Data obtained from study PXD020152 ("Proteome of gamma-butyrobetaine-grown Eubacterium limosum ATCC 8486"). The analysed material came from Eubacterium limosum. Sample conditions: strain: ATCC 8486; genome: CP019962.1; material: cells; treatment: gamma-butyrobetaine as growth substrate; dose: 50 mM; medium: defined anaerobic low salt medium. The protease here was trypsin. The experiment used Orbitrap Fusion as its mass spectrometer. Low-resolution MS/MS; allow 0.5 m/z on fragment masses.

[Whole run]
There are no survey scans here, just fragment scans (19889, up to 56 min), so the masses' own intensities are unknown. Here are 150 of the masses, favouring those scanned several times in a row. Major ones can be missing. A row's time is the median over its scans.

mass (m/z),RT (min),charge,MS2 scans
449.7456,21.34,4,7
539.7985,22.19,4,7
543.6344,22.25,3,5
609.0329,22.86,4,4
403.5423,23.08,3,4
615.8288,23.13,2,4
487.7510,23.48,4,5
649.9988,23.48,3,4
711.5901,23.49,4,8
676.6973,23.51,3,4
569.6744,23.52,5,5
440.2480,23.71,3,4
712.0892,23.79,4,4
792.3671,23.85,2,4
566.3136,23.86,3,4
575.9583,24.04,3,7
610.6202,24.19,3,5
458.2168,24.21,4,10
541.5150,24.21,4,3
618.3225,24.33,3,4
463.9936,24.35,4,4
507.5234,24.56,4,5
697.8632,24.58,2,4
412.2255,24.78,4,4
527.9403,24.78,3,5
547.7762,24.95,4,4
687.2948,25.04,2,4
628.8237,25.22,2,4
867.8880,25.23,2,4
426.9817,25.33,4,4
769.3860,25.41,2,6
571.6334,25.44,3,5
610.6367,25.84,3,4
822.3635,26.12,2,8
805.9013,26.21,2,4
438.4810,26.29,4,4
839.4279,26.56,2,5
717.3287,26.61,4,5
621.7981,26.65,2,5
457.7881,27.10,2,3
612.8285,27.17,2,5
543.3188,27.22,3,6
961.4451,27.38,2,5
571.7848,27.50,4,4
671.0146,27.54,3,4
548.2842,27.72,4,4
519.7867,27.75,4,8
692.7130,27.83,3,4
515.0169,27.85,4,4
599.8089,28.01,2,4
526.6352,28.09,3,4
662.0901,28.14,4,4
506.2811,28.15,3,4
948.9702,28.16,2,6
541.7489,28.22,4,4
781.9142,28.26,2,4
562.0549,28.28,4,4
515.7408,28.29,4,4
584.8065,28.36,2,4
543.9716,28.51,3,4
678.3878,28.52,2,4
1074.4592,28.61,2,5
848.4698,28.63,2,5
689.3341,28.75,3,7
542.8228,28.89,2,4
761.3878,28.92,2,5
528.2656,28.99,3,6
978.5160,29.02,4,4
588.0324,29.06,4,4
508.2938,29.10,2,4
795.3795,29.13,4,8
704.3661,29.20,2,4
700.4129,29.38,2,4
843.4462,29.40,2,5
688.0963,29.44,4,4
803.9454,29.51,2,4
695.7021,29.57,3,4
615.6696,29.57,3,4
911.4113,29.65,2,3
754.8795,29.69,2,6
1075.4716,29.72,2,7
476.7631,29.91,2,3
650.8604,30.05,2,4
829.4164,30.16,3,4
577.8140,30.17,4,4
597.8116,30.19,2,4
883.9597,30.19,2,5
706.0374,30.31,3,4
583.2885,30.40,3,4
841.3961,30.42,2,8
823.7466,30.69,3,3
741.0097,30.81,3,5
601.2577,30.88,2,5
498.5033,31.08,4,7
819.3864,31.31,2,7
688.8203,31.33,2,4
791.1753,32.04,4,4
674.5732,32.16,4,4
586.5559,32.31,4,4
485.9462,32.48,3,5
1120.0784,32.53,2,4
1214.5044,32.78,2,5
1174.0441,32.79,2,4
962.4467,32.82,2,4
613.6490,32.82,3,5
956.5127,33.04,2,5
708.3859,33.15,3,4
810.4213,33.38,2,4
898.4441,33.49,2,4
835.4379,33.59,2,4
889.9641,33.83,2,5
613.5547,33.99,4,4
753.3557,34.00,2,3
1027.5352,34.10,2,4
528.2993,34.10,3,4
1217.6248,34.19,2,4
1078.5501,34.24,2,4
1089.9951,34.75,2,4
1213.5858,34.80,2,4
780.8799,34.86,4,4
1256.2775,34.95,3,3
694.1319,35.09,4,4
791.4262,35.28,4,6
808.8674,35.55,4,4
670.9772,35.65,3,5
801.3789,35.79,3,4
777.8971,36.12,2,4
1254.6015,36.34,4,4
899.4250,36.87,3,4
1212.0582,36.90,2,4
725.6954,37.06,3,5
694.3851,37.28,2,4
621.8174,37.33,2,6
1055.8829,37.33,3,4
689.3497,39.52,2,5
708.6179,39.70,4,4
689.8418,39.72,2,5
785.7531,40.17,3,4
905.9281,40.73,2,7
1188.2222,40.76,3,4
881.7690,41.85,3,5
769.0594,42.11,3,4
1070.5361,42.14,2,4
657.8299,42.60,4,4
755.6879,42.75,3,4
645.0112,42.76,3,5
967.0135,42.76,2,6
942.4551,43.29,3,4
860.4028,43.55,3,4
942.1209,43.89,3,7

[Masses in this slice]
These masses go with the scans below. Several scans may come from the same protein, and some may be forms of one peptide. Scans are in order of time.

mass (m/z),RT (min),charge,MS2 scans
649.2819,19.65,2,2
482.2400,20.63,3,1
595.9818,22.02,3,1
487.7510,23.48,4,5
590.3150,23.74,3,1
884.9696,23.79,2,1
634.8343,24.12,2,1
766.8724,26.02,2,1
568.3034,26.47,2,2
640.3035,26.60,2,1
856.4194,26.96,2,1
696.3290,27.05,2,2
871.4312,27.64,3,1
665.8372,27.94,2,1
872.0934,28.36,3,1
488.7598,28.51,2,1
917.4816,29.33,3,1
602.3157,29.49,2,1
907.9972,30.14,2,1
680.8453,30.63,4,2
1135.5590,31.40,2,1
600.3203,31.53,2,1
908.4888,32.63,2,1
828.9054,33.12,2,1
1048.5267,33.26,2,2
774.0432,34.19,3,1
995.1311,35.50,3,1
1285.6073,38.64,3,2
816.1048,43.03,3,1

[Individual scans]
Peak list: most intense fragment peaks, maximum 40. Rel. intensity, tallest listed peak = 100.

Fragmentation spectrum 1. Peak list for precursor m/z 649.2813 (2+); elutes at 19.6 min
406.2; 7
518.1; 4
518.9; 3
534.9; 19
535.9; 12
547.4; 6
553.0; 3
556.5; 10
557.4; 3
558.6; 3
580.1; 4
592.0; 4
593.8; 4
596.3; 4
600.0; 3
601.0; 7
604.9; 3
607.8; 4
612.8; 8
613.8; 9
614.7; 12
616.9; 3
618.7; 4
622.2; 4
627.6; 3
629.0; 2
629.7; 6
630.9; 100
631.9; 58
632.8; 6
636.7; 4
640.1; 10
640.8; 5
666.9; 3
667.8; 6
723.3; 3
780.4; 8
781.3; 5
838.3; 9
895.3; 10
Top candidate: ADSEDGPGYASTK
Posterior probability: 0.99
Explained peaks:
- y(11)(2+), 556.5
- y(9), 895.3
- precursor-H2O(2+), 640.1
- y(12)(2+), 613.8
- y(8), 780.4
- y(4), 406.2
- y(8) 13C, 781.3
- b(5), 518.1
- y(7), 723.3

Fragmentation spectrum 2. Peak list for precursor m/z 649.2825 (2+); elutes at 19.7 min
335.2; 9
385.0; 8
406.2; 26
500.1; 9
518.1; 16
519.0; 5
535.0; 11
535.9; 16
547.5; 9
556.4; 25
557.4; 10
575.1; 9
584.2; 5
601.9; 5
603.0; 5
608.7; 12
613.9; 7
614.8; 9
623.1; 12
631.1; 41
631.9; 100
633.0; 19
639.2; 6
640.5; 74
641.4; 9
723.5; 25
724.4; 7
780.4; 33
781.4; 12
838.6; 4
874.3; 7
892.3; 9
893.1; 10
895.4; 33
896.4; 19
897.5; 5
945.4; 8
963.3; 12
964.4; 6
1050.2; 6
Same precursor as scan 1 and at about the same time. Shared peaks include scan 1's b(5), y(4), y(7), y(8), y(9), y(11)(2+) and y(12)(2+).
Top candidate: ADSEDGPGYASTK
Posterior probability: 0.99
Explained peaks:
- precursor-H2O(2+), 640.5
- y(8), 780.4
- y(9), 895.4
- y(4), 406.2
- y(11)(2+), 556.4
- y(7), 723.5
- y(9) 13C, 896.4
- b(5), 518.1
- b(10), 963.3
- y(8) 13C, 781.4
- b(9), 892.3
- y(3), 335.2
- b(5)-H2O, 500.1
- b(6), 575.1
- b(10)-H2O, 945.4
- b(4)-H2O, 385.0
- y(12)(2+), 613.9
- b(9)-H2O, 874.3
- y(7) 13C, 724.4
- b(10) 13C, 964.4
- b(5) 13C, 519.0

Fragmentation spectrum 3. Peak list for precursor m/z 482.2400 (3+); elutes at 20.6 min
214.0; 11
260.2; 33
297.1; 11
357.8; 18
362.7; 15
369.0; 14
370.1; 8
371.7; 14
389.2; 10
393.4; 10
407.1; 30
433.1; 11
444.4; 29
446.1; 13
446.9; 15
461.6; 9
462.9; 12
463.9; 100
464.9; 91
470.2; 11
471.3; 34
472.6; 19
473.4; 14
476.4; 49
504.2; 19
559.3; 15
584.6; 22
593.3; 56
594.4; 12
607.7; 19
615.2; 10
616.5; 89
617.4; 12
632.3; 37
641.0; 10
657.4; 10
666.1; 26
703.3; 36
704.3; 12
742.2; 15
Top candidate: GGVNREEAQEDLK
Posterior probability: 0.99
Explained peaks:
- y(10)(2+), 616.5
- b(11)(2+), 593.3
- precursor-H2O(3+), 476.4
- y(5), 632.3
- y(6), 703.3
- b(9)(2+), 471.3
- y(2), 260.2
- b(8)(2+), 407.1
- y(11)(2+), 666.1
- y(4), 504.2
- b(7)-H2O(2+), 362.7
- b(7), 742.2
- y(9)(2+), 559.3
- b(7)(2+), 371.7
- y(6) 13C, 704.3
- b(3), 214.0

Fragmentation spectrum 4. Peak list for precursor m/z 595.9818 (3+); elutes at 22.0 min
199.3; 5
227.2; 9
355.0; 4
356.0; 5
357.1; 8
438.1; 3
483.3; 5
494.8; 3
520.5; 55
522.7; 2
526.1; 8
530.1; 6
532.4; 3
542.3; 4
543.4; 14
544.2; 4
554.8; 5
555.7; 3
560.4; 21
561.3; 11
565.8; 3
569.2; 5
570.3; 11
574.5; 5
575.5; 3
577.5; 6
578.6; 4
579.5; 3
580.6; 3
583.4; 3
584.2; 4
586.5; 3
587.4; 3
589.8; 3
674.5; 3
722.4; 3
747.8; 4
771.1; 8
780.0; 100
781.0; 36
Top candidate: LIPKPAEEGQQGVM[+15.9949]SGK selected as M+1
Posterior probability: 0.35
Explained peaks:
- y(15)(2+), 780.0
- y(15)(3+), 520.5
- b(2), 227.2
- a(2), 199.3
- y(11)(2+), 583.4
- b(13)(2+), 674.5
- y(4), 438.1
- y(7), 722.4

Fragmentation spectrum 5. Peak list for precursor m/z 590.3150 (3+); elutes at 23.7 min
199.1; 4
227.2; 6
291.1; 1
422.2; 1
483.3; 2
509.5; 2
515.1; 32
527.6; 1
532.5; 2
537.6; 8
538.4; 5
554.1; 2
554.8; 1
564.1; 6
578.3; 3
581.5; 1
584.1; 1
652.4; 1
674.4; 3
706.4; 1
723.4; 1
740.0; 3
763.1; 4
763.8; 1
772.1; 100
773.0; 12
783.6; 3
Top candidate: LIPKPAEEGQQGVMSGK
Posterior probability: 0.90
Explained peaks:
- y(15)(2+), 772.1
- y(15)(3+), 515.1
- b(2), 227.2
- a(2), 199.1
- y(15)-H2O(2+), 763.1
- b(15)(2+), 783.6
- b(13)(2+), 674.4
- y(6), 578.3
- b(14)(2+), 740.0

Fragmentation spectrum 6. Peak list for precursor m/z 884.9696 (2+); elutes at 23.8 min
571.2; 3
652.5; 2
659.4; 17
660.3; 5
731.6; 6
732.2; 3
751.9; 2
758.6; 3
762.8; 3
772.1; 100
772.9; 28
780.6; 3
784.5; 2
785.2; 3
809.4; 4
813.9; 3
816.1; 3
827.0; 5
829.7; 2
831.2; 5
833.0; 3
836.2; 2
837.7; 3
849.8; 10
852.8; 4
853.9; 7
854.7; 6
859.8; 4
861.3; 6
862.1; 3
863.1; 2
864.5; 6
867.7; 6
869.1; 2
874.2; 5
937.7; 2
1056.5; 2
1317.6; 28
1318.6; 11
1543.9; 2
Top candidate: LIPKPAEEGQQGVMSGK
Posterior probability: 0.60
Explained peaks:
- y(15)(2+), 772.1
- y(13), 1317.6
- y(13)(2+), 659.4
- y(13) 13C, 1318.6

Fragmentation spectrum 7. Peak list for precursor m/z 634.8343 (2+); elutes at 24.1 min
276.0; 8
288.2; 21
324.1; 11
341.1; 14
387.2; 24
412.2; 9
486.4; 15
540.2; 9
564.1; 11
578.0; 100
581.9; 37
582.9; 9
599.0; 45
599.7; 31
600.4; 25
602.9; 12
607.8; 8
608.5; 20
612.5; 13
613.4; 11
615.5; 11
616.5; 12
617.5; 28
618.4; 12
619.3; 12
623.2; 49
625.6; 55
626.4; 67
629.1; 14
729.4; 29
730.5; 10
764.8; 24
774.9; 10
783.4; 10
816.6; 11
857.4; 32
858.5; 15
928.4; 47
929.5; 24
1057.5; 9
Top candidate: NPEAQNEVVLR
Posterior probability: 0.99
Explained peaks:
- y(10)(2+), 578.0
- precursor-H2O(2+), 625.6
- y(8), 928.4
- y(7), 857.4
- y(6), 729.4
- y(3), 387.2
- y(8) 13C, 929.5
- y(2), 288.2
- y(4), 486.4
- y(7) 13C, 858.5
- b(3), 341.1
- y(5), 615.5
- b(3)-NH3, 324.1
- y(6) 13C, 730.5
- b(7), 783.4
- b(4), 412.2
- b(5), 540.2
- y(9), 1057.5

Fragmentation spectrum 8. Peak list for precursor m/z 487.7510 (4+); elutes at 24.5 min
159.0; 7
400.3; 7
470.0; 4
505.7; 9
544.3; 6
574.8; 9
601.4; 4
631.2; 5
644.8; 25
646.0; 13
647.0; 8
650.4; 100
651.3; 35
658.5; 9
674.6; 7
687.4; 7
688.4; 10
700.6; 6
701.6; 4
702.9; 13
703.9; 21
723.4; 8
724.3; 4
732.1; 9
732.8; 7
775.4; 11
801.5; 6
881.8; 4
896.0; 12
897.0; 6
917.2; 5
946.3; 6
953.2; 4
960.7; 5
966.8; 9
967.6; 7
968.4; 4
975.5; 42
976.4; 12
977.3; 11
Top candidate: no confident match

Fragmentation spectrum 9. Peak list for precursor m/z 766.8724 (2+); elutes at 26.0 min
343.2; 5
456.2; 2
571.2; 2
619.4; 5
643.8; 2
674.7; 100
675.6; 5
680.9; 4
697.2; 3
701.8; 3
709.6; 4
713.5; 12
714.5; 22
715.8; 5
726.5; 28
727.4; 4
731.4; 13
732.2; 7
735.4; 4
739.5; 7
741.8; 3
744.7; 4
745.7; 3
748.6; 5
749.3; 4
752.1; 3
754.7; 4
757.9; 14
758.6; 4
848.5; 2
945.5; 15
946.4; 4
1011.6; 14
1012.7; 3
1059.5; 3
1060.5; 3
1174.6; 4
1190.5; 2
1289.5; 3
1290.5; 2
Top candidate: DKDDNPTQYLPAR
Posterior probability: 0.99
Explained peaks:
- y(8), 945.5
- precursor-H2O(2+), 757.9
- y(3), 343.2
- y(5), 619.4
- y(12)(2+), 709.6
- y(10), 1174.6
- y(8) 13C, 946.4
- y(11), 1289.5
- b(5)-NH3, 571.2
- y(7), 848.5
- b(10), 1190.5
- y(11) 13C, 1290.5

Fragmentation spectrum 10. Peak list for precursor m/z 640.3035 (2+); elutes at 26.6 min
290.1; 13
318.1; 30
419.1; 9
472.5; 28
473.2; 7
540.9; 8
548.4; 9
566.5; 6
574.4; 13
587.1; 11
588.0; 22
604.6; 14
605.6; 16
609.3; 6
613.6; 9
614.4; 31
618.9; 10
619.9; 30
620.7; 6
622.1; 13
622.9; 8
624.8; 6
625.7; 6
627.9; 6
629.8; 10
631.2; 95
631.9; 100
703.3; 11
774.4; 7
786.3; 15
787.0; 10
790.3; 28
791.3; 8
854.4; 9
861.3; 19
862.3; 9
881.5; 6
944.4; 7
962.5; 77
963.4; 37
Top candidate: MWTASEDLQAK
Posterior probability: 0.99
Explained peaks:
- precursor-H2O(2+), 631.2
- y(9), 962.5
- y(9) 13C, 963.4
- b(2), 318.1
- y(7), 790.3
- y(8), 861.3
- a(2), 290.1
- y(5), 574.4
- y(6), 703.3
- y(8) 13C, 862.3
- b(3), 419.1
- y(7) 13C, 791.3
- y(9)-H2O, 944.4

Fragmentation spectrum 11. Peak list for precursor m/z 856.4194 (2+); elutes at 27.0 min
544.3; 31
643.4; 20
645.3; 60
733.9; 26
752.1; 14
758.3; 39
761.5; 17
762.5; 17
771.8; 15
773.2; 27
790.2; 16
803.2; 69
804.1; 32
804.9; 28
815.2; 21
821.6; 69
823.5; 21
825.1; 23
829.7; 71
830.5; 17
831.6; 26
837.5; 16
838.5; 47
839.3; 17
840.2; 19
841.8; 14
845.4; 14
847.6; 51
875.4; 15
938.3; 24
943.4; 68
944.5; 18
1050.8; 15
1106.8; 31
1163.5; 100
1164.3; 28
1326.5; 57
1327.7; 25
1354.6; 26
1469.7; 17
Top candidate: IGGGTYGYNAITGENPK
Posterior probability: 0.99
Explained peaks:
- y(11), 1163.5
- y(8), 829.7
- y(9), 943.4
- y(6), 645.3
- y(12), 1326.5
- precursor-H2O(2+), 847.6
- y(7), 758.3
- y(5), 544.3
- y(10), 1106.8
- y(11) 13C, 1164.3
- y(14)-H2O(2+), 733.9
- b(14), 1354.6
- y(12) 13C, 1327.7
- y(9) 13C, 944.5
- y(15)-H2O(2+), 762.5

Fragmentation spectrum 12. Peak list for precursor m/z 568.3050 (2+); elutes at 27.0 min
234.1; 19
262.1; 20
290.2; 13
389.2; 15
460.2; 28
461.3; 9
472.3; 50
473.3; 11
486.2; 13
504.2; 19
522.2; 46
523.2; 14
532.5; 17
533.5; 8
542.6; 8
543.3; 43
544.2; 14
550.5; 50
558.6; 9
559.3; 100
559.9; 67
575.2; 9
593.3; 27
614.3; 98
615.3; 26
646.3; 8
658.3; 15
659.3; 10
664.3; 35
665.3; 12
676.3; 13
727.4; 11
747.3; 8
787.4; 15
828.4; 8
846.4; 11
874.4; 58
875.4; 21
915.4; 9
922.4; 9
Top candidate: GYSTLAAPDLK
Posterior probability: 0.99
Explained peaks:
- precursor-H2O(2+), 559.3
- y(6), 614.3
- y(4), 472.3
- b(5), 522.2
- y(5), 543.3
- b(7), 664.3
- b(6), 593.3
- y(6) 13C, 615.3
- b(5)-H2O, 504.2
- y(5) 13C, 544.2
- b(5) 13C, 523.2
- b(3)-H2O, 290.2
- b(7) 13C, 665.3
- y(4) 13C, 473.3
- y(7), 727.4
- y(9), 915.4
- b(6)-H2O, 575.2
- b(7)-H2O, 646.3
- y(8), 828.4

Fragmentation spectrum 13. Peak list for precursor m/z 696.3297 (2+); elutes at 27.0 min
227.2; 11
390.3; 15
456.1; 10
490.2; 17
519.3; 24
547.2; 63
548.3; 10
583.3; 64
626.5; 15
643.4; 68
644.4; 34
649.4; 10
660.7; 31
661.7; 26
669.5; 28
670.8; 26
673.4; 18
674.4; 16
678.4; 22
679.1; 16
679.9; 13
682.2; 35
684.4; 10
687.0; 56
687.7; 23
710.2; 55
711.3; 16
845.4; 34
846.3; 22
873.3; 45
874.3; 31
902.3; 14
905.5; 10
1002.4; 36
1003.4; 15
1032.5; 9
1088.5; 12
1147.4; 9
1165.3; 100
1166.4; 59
Top candidate: IIYEYYGGEER
Posterior probability: 0.99
Explained peaks:
- y(9), 1165.3
- y(9)(2+), 583.3
- y(5), 547.2
- y(9) 13C, 1166.4
- precursor-H2O(2+), 687.0
- y(6), 710.2
- y(7), 873.3
- y(8), 1002.4
- b(5), 682.2
- b(6), 845.4
- y(7) 13C, 874.3
- b(4), 519.3
- b(6) 13C, 846.3
- y(4), 490.2
- y(6) 13C, 711.3
- y(8) 13C, 1003.4
- b(3), 390.3
- b(7), 902.3
- b(9), 1088.5
- b(2), 227.2
- y(5) 13C, 548.3
- y(9)-H2O, 1147.4

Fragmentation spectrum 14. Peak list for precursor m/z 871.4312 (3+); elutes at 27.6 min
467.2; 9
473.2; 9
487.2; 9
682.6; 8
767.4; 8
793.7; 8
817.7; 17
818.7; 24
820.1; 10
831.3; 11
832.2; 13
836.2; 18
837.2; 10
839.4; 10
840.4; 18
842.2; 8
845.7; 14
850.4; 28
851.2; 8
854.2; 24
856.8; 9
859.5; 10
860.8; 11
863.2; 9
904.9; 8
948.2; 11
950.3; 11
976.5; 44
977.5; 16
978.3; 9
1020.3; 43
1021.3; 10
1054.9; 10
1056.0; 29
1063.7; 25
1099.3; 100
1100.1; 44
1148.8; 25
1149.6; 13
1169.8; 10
Top candidate: SGATVSASGSTLMVHGGNNGLLNPDQK
Posterior probability: 0.90
Explained peaks:
- y(22)(2+), 1099.3
- y(19)(2+), 976.5
- y(20)(2+), 1020.3
- b(23)(2+), 1063.7
- y(23)(2+), 1148.8
- y(16)(2+), 854.2
- y(18)(2+), 948.2
- b(21)(2+), 950.3
- b(25)(2+) or y(11), 1169.8
- y(4), 487.2
- y(13)(2+), 682.6
- y(17)(2+), 904.9

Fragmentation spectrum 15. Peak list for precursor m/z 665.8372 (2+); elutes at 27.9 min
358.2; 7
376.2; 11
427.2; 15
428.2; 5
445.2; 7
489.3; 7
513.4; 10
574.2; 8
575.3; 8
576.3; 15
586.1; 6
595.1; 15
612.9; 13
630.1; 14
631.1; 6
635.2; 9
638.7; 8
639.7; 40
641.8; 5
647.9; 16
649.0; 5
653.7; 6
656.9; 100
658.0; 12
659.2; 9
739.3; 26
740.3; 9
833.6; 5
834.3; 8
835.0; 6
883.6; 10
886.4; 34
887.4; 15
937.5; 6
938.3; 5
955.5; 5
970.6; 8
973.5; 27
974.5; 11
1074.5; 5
Top candidate: AANTSFYSLTAGK
Posterior probability: 0.99
Explained peaks:
- precursor-H2O(2+), 656.9
- y(8), 886.4
- y(9), 973.5
- y(7), 739.3
- y(11)(2+), 595.1
- y(8) 13C, 887.4
- b(5)-H2O, 427.2
- y(6), 576.3
- y(9) 13C, 974.5
- y(4), 376.2
- y(7) 13C, 740.3
- b(6)-H2O, 574.2
- b(5), 445.2
- y(5), 489.3
- b(9)-H2O, 937.5
- y(10), 1074.5

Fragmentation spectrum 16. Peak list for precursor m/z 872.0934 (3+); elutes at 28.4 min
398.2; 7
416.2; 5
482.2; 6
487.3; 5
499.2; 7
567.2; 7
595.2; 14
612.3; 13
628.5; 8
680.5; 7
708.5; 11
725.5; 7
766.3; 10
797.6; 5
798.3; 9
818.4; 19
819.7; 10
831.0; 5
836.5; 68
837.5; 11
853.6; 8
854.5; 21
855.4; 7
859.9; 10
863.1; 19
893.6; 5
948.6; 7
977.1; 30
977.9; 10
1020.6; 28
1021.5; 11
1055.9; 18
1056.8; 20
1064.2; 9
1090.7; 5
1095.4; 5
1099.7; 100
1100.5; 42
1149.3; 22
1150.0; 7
Top candidate: SGATVSASGSTLMVHGGNN[+0.9840]GLLNPDQK selected as M+1
Posterior probability: 0.40
Other candidates: SGATVSASGSTLMVHGGNNGLLN[+0.9840]PDQK selected as M+1 (confidence 0.10); SGATVSASGSTLMVHGGN[+0.9840]NGLLNPDQK selected as M+1 (confidence 0.10)
Explained peaks under the best match:
- y(22)(2+), 1099.7
- y(19)(2+), 977.1
- y(20)(2+), 1020.6
- y(23)(2+), 1149.3
- y(16)(2+), 854.5
- y(15)(2+), 798.3
- b(23)(2+), 1064.2
- b(5)-H2O, 398.2
- y(18)(2+), 948.6
- b(5), 416.2
- y(22)-H2O(2+), 1090.7
- y(4), 487.3
- y(10)-H2O, 1095.4

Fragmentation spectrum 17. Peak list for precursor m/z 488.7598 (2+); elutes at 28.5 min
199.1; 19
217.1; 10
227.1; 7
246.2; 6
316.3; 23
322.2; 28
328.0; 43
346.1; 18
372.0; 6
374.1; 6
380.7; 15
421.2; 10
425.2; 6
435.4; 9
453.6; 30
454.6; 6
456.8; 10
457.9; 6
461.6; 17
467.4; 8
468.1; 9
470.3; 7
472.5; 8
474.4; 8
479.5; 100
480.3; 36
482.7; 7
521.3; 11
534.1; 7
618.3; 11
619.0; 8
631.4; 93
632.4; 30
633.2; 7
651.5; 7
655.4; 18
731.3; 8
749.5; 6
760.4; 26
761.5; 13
Top candidate: DTEPLVFR
Posterior probability: 0.99
Explained peaks:
- precursor-H2O(2+), 479.5
- y(5), 631.4
- b(3)-H2O, 328.0
- y(5) 13C, 632.4
- y(2), 322.2
- y(6), 760.4
- y(5)(2+), 316.3
- b(2)-H2O, 199.1
- b(3), 346.1
- b(6), 655.4
- y(6)(2+), 380.7
- y(6) 13C, 761.5
- y(3), 421.2
- b(2), 217.1
- b(4)-H2O, 425.2

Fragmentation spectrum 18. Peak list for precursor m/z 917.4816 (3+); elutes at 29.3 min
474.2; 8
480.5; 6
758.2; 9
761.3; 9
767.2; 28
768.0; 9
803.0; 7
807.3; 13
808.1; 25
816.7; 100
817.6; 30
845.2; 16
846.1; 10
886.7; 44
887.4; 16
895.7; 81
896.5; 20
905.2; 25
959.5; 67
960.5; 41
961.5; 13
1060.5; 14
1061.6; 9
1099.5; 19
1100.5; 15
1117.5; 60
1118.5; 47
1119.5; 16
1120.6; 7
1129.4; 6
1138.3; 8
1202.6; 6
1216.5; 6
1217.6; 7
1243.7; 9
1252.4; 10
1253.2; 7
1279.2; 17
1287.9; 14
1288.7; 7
Top candidate: no peptide assigned

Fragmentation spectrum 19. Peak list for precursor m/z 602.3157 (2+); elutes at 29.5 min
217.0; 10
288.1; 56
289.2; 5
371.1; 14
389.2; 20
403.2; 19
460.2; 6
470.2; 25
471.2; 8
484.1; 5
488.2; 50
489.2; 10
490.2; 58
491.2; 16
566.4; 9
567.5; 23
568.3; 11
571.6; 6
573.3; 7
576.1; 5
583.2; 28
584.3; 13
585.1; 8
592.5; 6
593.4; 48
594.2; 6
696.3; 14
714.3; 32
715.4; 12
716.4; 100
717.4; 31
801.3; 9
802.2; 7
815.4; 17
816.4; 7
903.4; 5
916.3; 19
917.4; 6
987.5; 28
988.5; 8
Top candidate: TDGDVIISDLR
Posterior probability: 0.99
Explained peaks:
- y(6), 716.4
- y(4), 490.2
- y(2), 288.1
- b(5), 488.2
- precursor-H2O(2+), 593.4
- b(7), 714.3
- y(6) 13C, 717.4
- y(9), 987.5
- b(6)-H2O, 583.2
- b(5)-H2O, 470.2
- b(4), 389.2
- b(9), 916.3
- y(3), 403.2
- y(7), 815.4
- y(4) 13C, 491.2
- b(7)-H2O, 696.3
- b(4)-H2O, 371.1
- b(6)-H2O 13C, 584.3
- b(7) 13C, 715.4
- b(2), 217.0
- b(5) 13C, 489.2
- b(8), 801.3
- y(9) 13C, 988.5
- b(5)-H2O 13C, 471.2
- y(7) 13C, 816.4
- a(6), 573.3
- a(5), 460.2
- b(9) 13C, 917.4

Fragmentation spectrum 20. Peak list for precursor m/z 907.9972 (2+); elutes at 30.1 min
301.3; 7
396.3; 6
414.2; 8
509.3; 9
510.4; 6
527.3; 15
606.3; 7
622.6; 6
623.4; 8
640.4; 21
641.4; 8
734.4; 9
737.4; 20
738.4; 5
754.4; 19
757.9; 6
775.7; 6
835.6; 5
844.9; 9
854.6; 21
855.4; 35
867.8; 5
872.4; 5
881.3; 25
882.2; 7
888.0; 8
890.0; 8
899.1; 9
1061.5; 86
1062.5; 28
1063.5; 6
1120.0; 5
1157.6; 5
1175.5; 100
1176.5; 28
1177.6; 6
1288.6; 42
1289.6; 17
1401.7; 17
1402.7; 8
Top candidate: NSVLIINPETGATTGSLK
Posterior probability: 0.90
Explained peaks:
- y(12), 1175.5
- y(11), 1061.5
- y(13), 1288.6
- y(12) 13C, 1176.5
- y(11) 13C, 1062.5
- b(6), 640.4
- b(7)-NH3, 737.4
- b(7), 754.4
- y(13) 13C, 1289.6
- y(14), 1401.7
- b(5), 527.3
- y(8), 734.4
- precursor-H2O(2+), 899.1
- b(5)-H2O, 509.3
- b(6)-NH3, 623.4
- b(6) 13C, 641.4
- b(4), 414.2
- y(14) 13C, 1402.7
- y(6), 606.3
- b(3), 301.3
- b(6)-H2O, 622.6
- b(4)-H2O, 396.3
- y(15)(2+), 757.9
- y(12)-H2O, 1157.6
- y(9), 835.6
- b(7)-NH3 13C, 738.4

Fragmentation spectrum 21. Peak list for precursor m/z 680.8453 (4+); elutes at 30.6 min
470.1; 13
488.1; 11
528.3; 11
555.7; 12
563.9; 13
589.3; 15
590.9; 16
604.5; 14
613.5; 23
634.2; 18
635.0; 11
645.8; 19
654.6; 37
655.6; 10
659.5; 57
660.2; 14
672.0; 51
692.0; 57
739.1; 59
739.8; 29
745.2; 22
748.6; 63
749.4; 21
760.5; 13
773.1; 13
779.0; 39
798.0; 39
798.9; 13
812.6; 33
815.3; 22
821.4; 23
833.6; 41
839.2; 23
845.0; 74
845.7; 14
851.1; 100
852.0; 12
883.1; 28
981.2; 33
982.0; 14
Top candidate: AVDTTGNTPVVAVLDSGVDYHHPDLK
Posterior probability: 0.99
Explained peaks:
- y(24)(3+), 851.1
- y(13)(2+), 748.6
- y(12)(2+), 692.0
- y(15)(2+), 833.6
- y(14)(2+), 798.0
- y(22)(3+), 779.0
- y(18)(3+), 654.6
- y(23)(3+), 812.6
- y(18)(2+), 981.2
- y(16)(2+), 883.1
- b(13)(2+), 613.5
- y(21)(3+), 745.2
- y(10)(2+), 590.9
- y(16)(3+), 589.3
- b(13)-H2O(2+), 604.5
- b(8), 760.5
- b(5), 488.1

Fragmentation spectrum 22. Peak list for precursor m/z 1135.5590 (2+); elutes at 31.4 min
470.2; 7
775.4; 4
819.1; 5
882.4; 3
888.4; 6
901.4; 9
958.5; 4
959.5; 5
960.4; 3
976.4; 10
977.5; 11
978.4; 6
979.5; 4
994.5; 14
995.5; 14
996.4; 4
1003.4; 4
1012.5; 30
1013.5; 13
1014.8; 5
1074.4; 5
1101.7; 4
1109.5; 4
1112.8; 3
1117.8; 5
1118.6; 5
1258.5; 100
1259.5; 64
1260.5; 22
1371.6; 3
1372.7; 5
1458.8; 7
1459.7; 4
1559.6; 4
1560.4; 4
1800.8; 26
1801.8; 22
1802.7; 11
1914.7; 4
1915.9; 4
Top candidate: NQLNPGSTSIPSADINAADAWK
Posterior probability: 0.99
Explained peaks:
- y(12), 1258.5
- y(12) 13C, 1259.5
- b(10), 1012.5
- y(18), 1800.8
- y(18) 13C, 1801.8
- b(10)-H2O, 994.5
- b(10) 13C, 1013.5
- y(18)(2+), 901.4
- b(4), 470.2
- y(14), 1458.8
- y(8), 888.4
- y(10), 1074.4
- y(14) 13C, 1459.7
- y(7), 775.4
- y(15) 13C, 1560.4
- y(15), 1559.6
- y(9), 1003.4
- b(11), 1109.5
- b(9)-NH3, 882.4
- y(13), 1371.6

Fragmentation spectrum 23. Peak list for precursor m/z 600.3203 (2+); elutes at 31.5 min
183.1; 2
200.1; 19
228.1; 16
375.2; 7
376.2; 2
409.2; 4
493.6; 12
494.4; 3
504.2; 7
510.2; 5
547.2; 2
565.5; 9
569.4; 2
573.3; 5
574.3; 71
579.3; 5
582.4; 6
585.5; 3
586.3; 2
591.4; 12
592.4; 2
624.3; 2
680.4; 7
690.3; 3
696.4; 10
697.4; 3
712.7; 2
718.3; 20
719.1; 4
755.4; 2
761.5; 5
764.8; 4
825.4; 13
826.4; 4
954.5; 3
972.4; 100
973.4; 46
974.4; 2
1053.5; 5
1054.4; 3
Top candidate: NIFEVSTYVK
Posterior probability: 0.99
Explained peaks:
- y(8), 972.4
- y(8) 13C, 973.4
- a(2), 200.1
- b(2), 228.1
- y(7), 825.4
- precursor-H2O(2+), 591.4
- y(6), 696.4
- b(4), 504.2
- b(3), 375.2
- b(9), 1053.5
- y(4), 510.2
- y(5)-H2O, 579.3
- y(7) 13C, 826.4
- y(3), 409.2
- y(6) 13C, 697.4
- b(9) 13C, 1054.4
- b(6), 690.3
- b(3) 13C, 376.2

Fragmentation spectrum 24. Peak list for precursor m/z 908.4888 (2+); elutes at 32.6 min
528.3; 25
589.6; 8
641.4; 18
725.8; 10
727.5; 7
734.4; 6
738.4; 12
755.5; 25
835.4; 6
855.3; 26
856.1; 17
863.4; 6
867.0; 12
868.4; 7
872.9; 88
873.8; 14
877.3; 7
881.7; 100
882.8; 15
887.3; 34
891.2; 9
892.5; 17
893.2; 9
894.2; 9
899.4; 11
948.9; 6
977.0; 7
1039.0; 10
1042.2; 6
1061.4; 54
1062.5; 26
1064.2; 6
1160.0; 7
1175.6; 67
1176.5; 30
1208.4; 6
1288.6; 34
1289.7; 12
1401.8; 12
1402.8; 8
Against scan 20, this peptide measures about 0.98 Da heavier. The peaks in common include that scan's y(8), y(11), y(12), y(13) and y(14).
Top candidate: N[+0.9840]SVLIINPETGATTGSLK
Posterior probability: 0.80
Explained peaks:
- y(12), 1175.6
- y(11), 1061.4
- y(13), 1288.6
- y(12) 13C, 1176.5
- y(11) 13C, 1062.5
- b(7), 755.5
- b(5), 528.3
- b(6), 641.4
- y(13) 13C, 1289.7
- b(7)-NH3, 738.4
- y(14), 1401.8
- precursor-H2O(2+), 899.4
- y(14) 13C, 1402.8
- a(7), 727.5
- y(8), 734.4

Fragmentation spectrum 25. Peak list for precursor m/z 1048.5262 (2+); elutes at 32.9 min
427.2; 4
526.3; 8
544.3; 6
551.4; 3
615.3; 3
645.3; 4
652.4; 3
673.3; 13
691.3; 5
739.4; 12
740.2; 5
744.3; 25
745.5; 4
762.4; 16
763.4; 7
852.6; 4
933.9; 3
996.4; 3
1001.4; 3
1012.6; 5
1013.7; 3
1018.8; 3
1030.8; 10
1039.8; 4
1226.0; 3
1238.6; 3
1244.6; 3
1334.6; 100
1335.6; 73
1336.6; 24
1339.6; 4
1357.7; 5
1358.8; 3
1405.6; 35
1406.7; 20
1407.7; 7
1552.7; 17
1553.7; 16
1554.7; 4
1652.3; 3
Top candidate: ETVDVFAPGSQILSTTSTDK
Posterior probability: 0.90
Explained peaks:
- y(13), 1334.6
- y(13) 13C, 1335.6
- y(14), 1405.6
- b(7)-H2O, 744.3
- y(14) 13C, 1406.7
- y(15), 1552.7
- y(15) 13C, 1553.7
- b(7), 762.4
- b(6)-H2O, 673.3
- y(7), 739.4
- b(5)-H2O, 526.3
- b(7) 13C, 763.4
- b(5), 544.3
- b(6), 691.3
- b(13), 1357.7
- b(4)-H2O, 427.2
- y(8), 852.6
- b(13)-H2O, 1339.6
- b(7)-H2O 13C, 745.5
- b(12), 1244.6
- y(5), 551.4
- b(13) 13C, 1358.8
- y(6), 652.4

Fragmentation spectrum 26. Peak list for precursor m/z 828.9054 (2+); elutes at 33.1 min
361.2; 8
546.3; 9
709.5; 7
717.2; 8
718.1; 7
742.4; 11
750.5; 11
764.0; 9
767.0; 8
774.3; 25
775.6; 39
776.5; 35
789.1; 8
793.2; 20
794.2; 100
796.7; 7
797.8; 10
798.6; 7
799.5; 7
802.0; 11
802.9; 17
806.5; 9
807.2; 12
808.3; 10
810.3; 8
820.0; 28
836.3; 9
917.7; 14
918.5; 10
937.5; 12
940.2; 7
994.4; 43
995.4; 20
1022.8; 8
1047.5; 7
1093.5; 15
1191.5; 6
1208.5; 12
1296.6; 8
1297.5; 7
Top candidate: VYSVDVGYGQLDWR
Posterior probability: 0.99
Explained peaks:
- y(8), 994.4
- precursor-H2O(2+), 820.0
- y(6), 774.3
- y(8) 13C, 995.4
- y(9), 1093.5
- y(7), 937.5
- y(10), 1208.5
- b(5)-H2O, 546.3
- b(12), 1296.6
- y(2), 361.2
- y(5), 717.2
- b(12) 13C, 1297.5
- y(10)-NH3, 1191.5

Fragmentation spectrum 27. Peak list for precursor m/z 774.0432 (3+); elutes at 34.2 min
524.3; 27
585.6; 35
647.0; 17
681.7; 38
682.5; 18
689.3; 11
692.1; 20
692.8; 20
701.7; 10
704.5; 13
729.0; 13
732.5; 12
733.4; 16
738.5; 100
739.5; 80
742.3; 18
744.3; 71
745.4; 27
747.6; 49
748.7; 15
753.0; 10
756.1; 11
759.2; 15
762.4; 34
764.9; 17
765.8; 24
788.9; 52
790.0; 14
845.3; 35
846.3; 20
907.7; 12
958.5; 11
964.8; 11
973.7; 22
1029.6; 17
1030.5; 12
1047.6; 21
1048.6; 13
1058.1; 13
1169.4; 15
Top candidate: none found

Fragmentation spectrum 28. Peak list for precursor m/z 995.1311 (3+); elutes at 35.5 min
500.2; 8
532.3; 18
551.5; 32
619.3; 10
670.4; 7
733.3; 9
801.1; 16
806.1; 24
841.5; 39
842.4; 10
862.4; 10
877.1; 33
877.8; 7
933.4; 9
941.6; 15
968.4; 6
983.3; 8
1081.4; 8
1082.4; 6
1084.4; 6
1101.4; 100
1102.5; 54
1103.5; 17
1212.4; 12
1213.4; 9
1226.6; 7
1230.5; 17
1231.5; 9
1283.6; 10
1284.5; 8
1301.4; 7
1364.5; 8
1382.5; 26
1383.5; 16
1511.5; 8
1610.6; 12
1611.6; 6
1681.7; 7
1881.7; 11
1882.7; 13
Top candidate: SASAYETEELMAVEVAAEPAAENSPM[+15.9949]LR selected as M+1
Posterior probability: 0.99
Explained peaks:
- y(10), 1101.4
- y(10) 13C, 1102.5
- b(16)(2+), 841.5
- b(17)(2+), 877.1
- y(10)(2+), 551.5
- b(13), 1382.5
- b(15)(2+), 806.1
- y(4), 532.3
- y(11), 1230.5
- y(15)(2+), 801.1
- b(13) 13C, 1383.5
- b(18)(2+), 941.6
- b(18) 13C, 1882.7
- b(11), 1212.4
- b(15), 1610.6
- b(18), 1881.7
- b(12) or y(12)-H2O, 1283.6
- y(7), 862.4
- y(5), 619.3
- y(8), 933.4
- b(11) 13C, 1213.4
- y(11) 13C, 1231.5
- y(6), 733.3
- b(10), 1081.4
- b(13)-H2O, 1364.5
- b(14), 1511.5
- y(12), 1301.4
- b(16), 1681.7
- b(15) 13C, 1611.6
- y(10)-NH3, 1084.4
- b(10) 13C, 1082.4
- b(9), 968.4

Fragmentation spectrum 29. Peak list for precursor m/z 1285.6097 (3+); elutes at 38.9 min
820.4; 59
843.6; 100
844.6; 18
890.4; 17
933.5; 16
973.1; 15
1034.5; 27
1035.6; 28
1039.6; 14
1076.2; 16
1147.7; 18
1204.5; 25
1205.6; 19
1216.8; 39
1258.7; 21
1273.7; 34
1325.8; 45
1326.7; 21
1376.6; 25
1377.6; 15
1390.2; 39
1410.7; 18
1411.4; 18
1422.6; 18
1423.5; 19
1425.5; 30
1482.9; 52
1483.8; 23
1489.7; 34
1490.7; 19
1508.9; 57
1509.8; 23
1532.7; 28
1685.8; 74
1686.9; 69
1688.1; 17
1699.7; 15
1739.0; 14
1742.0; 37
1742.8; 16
Top candidate: NASVSQGFVDAGAAFDDEQC[+57.0215]VPVLNDLTIDGDTATLK selected as M+1
Posterior probability: 0.90
Explained peaks:
- y(16)(2+), 843.6
- y(16), 1685.8
- y(16) 13C, 1686.9
- y(8), 820.4
- b(29)-H2O(2+), 1508.9
- y(28)(2+), 1482.9
- y(24)(2+), 1325.8
- y(22)(2+), 1216.8
- y(33)(2+), 1742.0
- y(14), 1489.7
- y(27)(2+), 1425.5
- b(20)(2+), 1035.6
- y(10), 1034.5
- y(13), 1376.6
- b(13), 1204.5
- b(13) 13C, 1205.6
- y(14) 13C, 1490.7
- b(15) 13C, 1423.5
- b(27)(2+), 1410.7
- b(15), 1422.6
- y(11), 1147.7
- b(9), 890.4
- y(9), 933.5
- y(18)(2+), 973.1
- y(13) 13C, 1377.6

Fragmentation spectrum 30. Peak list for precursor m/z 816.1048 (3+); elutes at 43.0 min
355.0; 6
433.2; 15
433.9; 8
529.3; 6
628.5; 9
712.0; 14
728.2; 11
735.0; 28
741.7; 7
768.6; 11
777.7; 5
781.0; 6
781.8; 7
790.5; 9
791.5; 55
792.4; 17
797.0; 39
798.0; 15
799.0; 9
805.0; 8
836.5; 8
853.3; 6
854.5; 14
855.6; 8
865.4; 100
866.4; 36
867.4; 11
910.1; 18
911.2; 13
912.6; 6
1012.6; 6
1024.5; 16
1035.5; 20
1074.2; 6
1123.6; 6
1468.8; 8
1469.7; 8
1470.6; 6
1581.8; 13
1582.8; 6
Top candidate: SIVTQVLLGIEEEGLPYSLEEK
Posterior probability: 0.99
Explained peaks:
- y(7), 865.4
- b(15)(2+), 791.5
- y(14)(2+), 797.0
- y(7) 13C, 866.4
- b(14)(2+), 735.0
- y(9), 1035.5
- y(16)(2+), 910.1
- b(10), 1024.5
- y(7)(2+), 433.2
- b(8), 854.5
- y(12)(2+), 712.0
- b(15), 1581.8
- y(13)(2+), 768.6
- b(6), 628.5
- b(8) 13C, 855.6
- b(14) 13C, 1469.7
- b(8)-H2O, 836.5
- b(14), 1468.8
- b(7), 741.7
- b(15) 13C, 1582.8
- b(17)-H2O(2+), 912.6
- y(19)(2+), 1074.2
- y(15)(2+), 853.3
- b(19)-H2O(2+), 1012.6
- b(5), 529.3
- y(20)(2+), 1123.6

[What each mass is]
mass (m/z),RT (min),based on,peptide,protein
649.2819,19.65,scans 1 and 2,ADSEDGPGYASTK,Peptidase S8/S53 domain-containing protein (A0AAC9QW08)
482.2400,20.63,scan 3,GGVNREEAQEDLK,Peptidase S8/S53 domain-containing protein (A0AAC9QW08)
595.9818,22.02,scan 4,LIPKPAEEGQQGVM[+15.9949]SGK selected as M+1 (only a guess),"Peptidase S8/S53 domain-containing protein (A0AAC9QW08), if the peptide is right"
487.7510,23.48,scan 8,no label,-
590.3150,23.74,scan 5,LIPKPAEEGQQGVMSGK,Peptidase S8/S53 domain-containing protein (A0AAC9QW08)
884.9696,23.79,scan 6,LIPKPAEEGQQGVMSGK (uncertain),"Peptidase S8/S53 domain-containing protein (A0AAC9QW08), if the peptide is right"
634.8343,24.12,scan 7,NPEAQNEVVLR,Peptidase S8/S53 domain-containing protein (A0AAC9QW08)
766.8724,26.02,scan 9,DKDDNPTQYLPAR,Peptidase S8/S53 domain-containing protein (A0AAC9QW08)
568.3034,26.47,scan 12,GYSTLAAPDLK,Peptidase S8/S53 domain-containing protein (A0AAC9QW08)
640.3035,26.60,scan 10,MWTASEDLQAK,Peptidase S8/S53 domain-containing protein (A0AAC9QW08)
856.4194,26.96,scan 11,IGGGTYGYNAITGENPK,Peptidase S8/S53 domain-containing protein (A0AAC9QW08)
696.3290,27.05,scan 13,IIYEYYGGEER,Exopolyphosphatase (A0AAC9QYN0)
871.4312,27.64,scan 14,SGATVSASGSTLMVHGGNNGLLNPDQK,Peptidase S8/S53 domain-containing protein (A0AAC9QW08)
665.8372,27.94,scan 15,AANTSFYSLTAGK,Peptidase S8/S53 domain-containing protein (A0AAC9QW08)
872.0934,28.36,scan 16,SGATVSASGSTLMVHGGNN[+0.9840]GLLNPDQK selected as M+1 (only a guess),"Peptidase S8/S53 domain-containing protein (A0AAC9QW08), if the peptide is right"
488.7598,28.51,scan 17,DTEPLVFR,Peptidase S8/S53 domain-containing protein (A0AAC9QW08)
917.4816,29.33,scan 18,no label,-
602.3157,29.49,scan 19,TDGDVIISDLR,Exopolyphosphatase (A0AAC9QYN0)
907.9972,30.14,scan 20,NSVLIINPETGATTGSLK,Peptidase S8/S53 domain-containing protein (A0AAC9QW08)
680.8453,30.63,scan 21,AVDTTGNTPVVAVLDSGVDYHHPDLK,Peptidase S8/S53 domain-containing protein (A0AAC9QW08)
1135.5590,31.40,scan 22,NQLNPGSTSIPSADINAADAWK,Peptidase S8/S53 domain-containing protein (A0AAC9QW08)
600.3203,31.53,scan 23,NIFEVSTYVK,Peptidase S8/S53 domain-containing protein (A0AAC9QW08)
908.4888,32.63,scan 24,N[+0.9840]SVLIINPETGATTGSLK (uncertain),"Peptidase S8/S53 domain-containing protein (A0AAC9QW08), if the peptide is right"
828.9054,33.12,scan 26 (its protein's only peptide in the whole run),VYSVDVGYGQLDWR,TlyA family RNA methyltransferase (A0ABT5ULB8) (rests on one peptide)
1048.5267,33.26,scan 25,ETVDVFAPGSQILSTTSTDK,Peptidase S8/S53 domain-containing protein (A0AAC9QW08)
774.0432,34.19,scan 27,no label,-
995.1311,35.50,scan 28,SASAYETEELMAVEVAAEPAAENSPM[+15.9949]LR selected as M+1,Peptidase S8/S53 domain-containing protein (A0AAC9QW08)
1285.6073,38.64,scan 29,NASVSQGFVDAGAAFDDEQC[+57.0215]VPVLNDLTIDGDTATLK selected as M+1,Peptidase S8/S53 domain-containing protein (A0AAC9QW08)
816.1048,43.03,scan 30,SIVTQVLLGIEEEGLPYSLEEK,Glycerol dehydratase (A0AAC9QSM3)

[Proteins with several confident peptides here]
- Scans 1, 2, 3, 5, 7, 9, 10, 11, 12, 14, 15, 17, 20, 21, 22, 23, 25, 28 and 29: 18 peptides of Peptidase S8/S53 domain-containing protein (B2M23_13750, A0AAC9QW08). These scans cover residues 65-92, 154-201, 204-231, 380-399, 448-460, 535-547, 572-599, 656-705, 758-778, 842-854, 932-949, 956-982 and 1087-1094 of its 1176 residues. Scans 4, 6, 16 and 24 may belong here too.
- Scans 13 and 19: 2 peptides of Exopolyphosphatase (B2M23_20365, A0AAC9QYN0). These scans cover residues 90-100 and 202-212 of its 303 residues.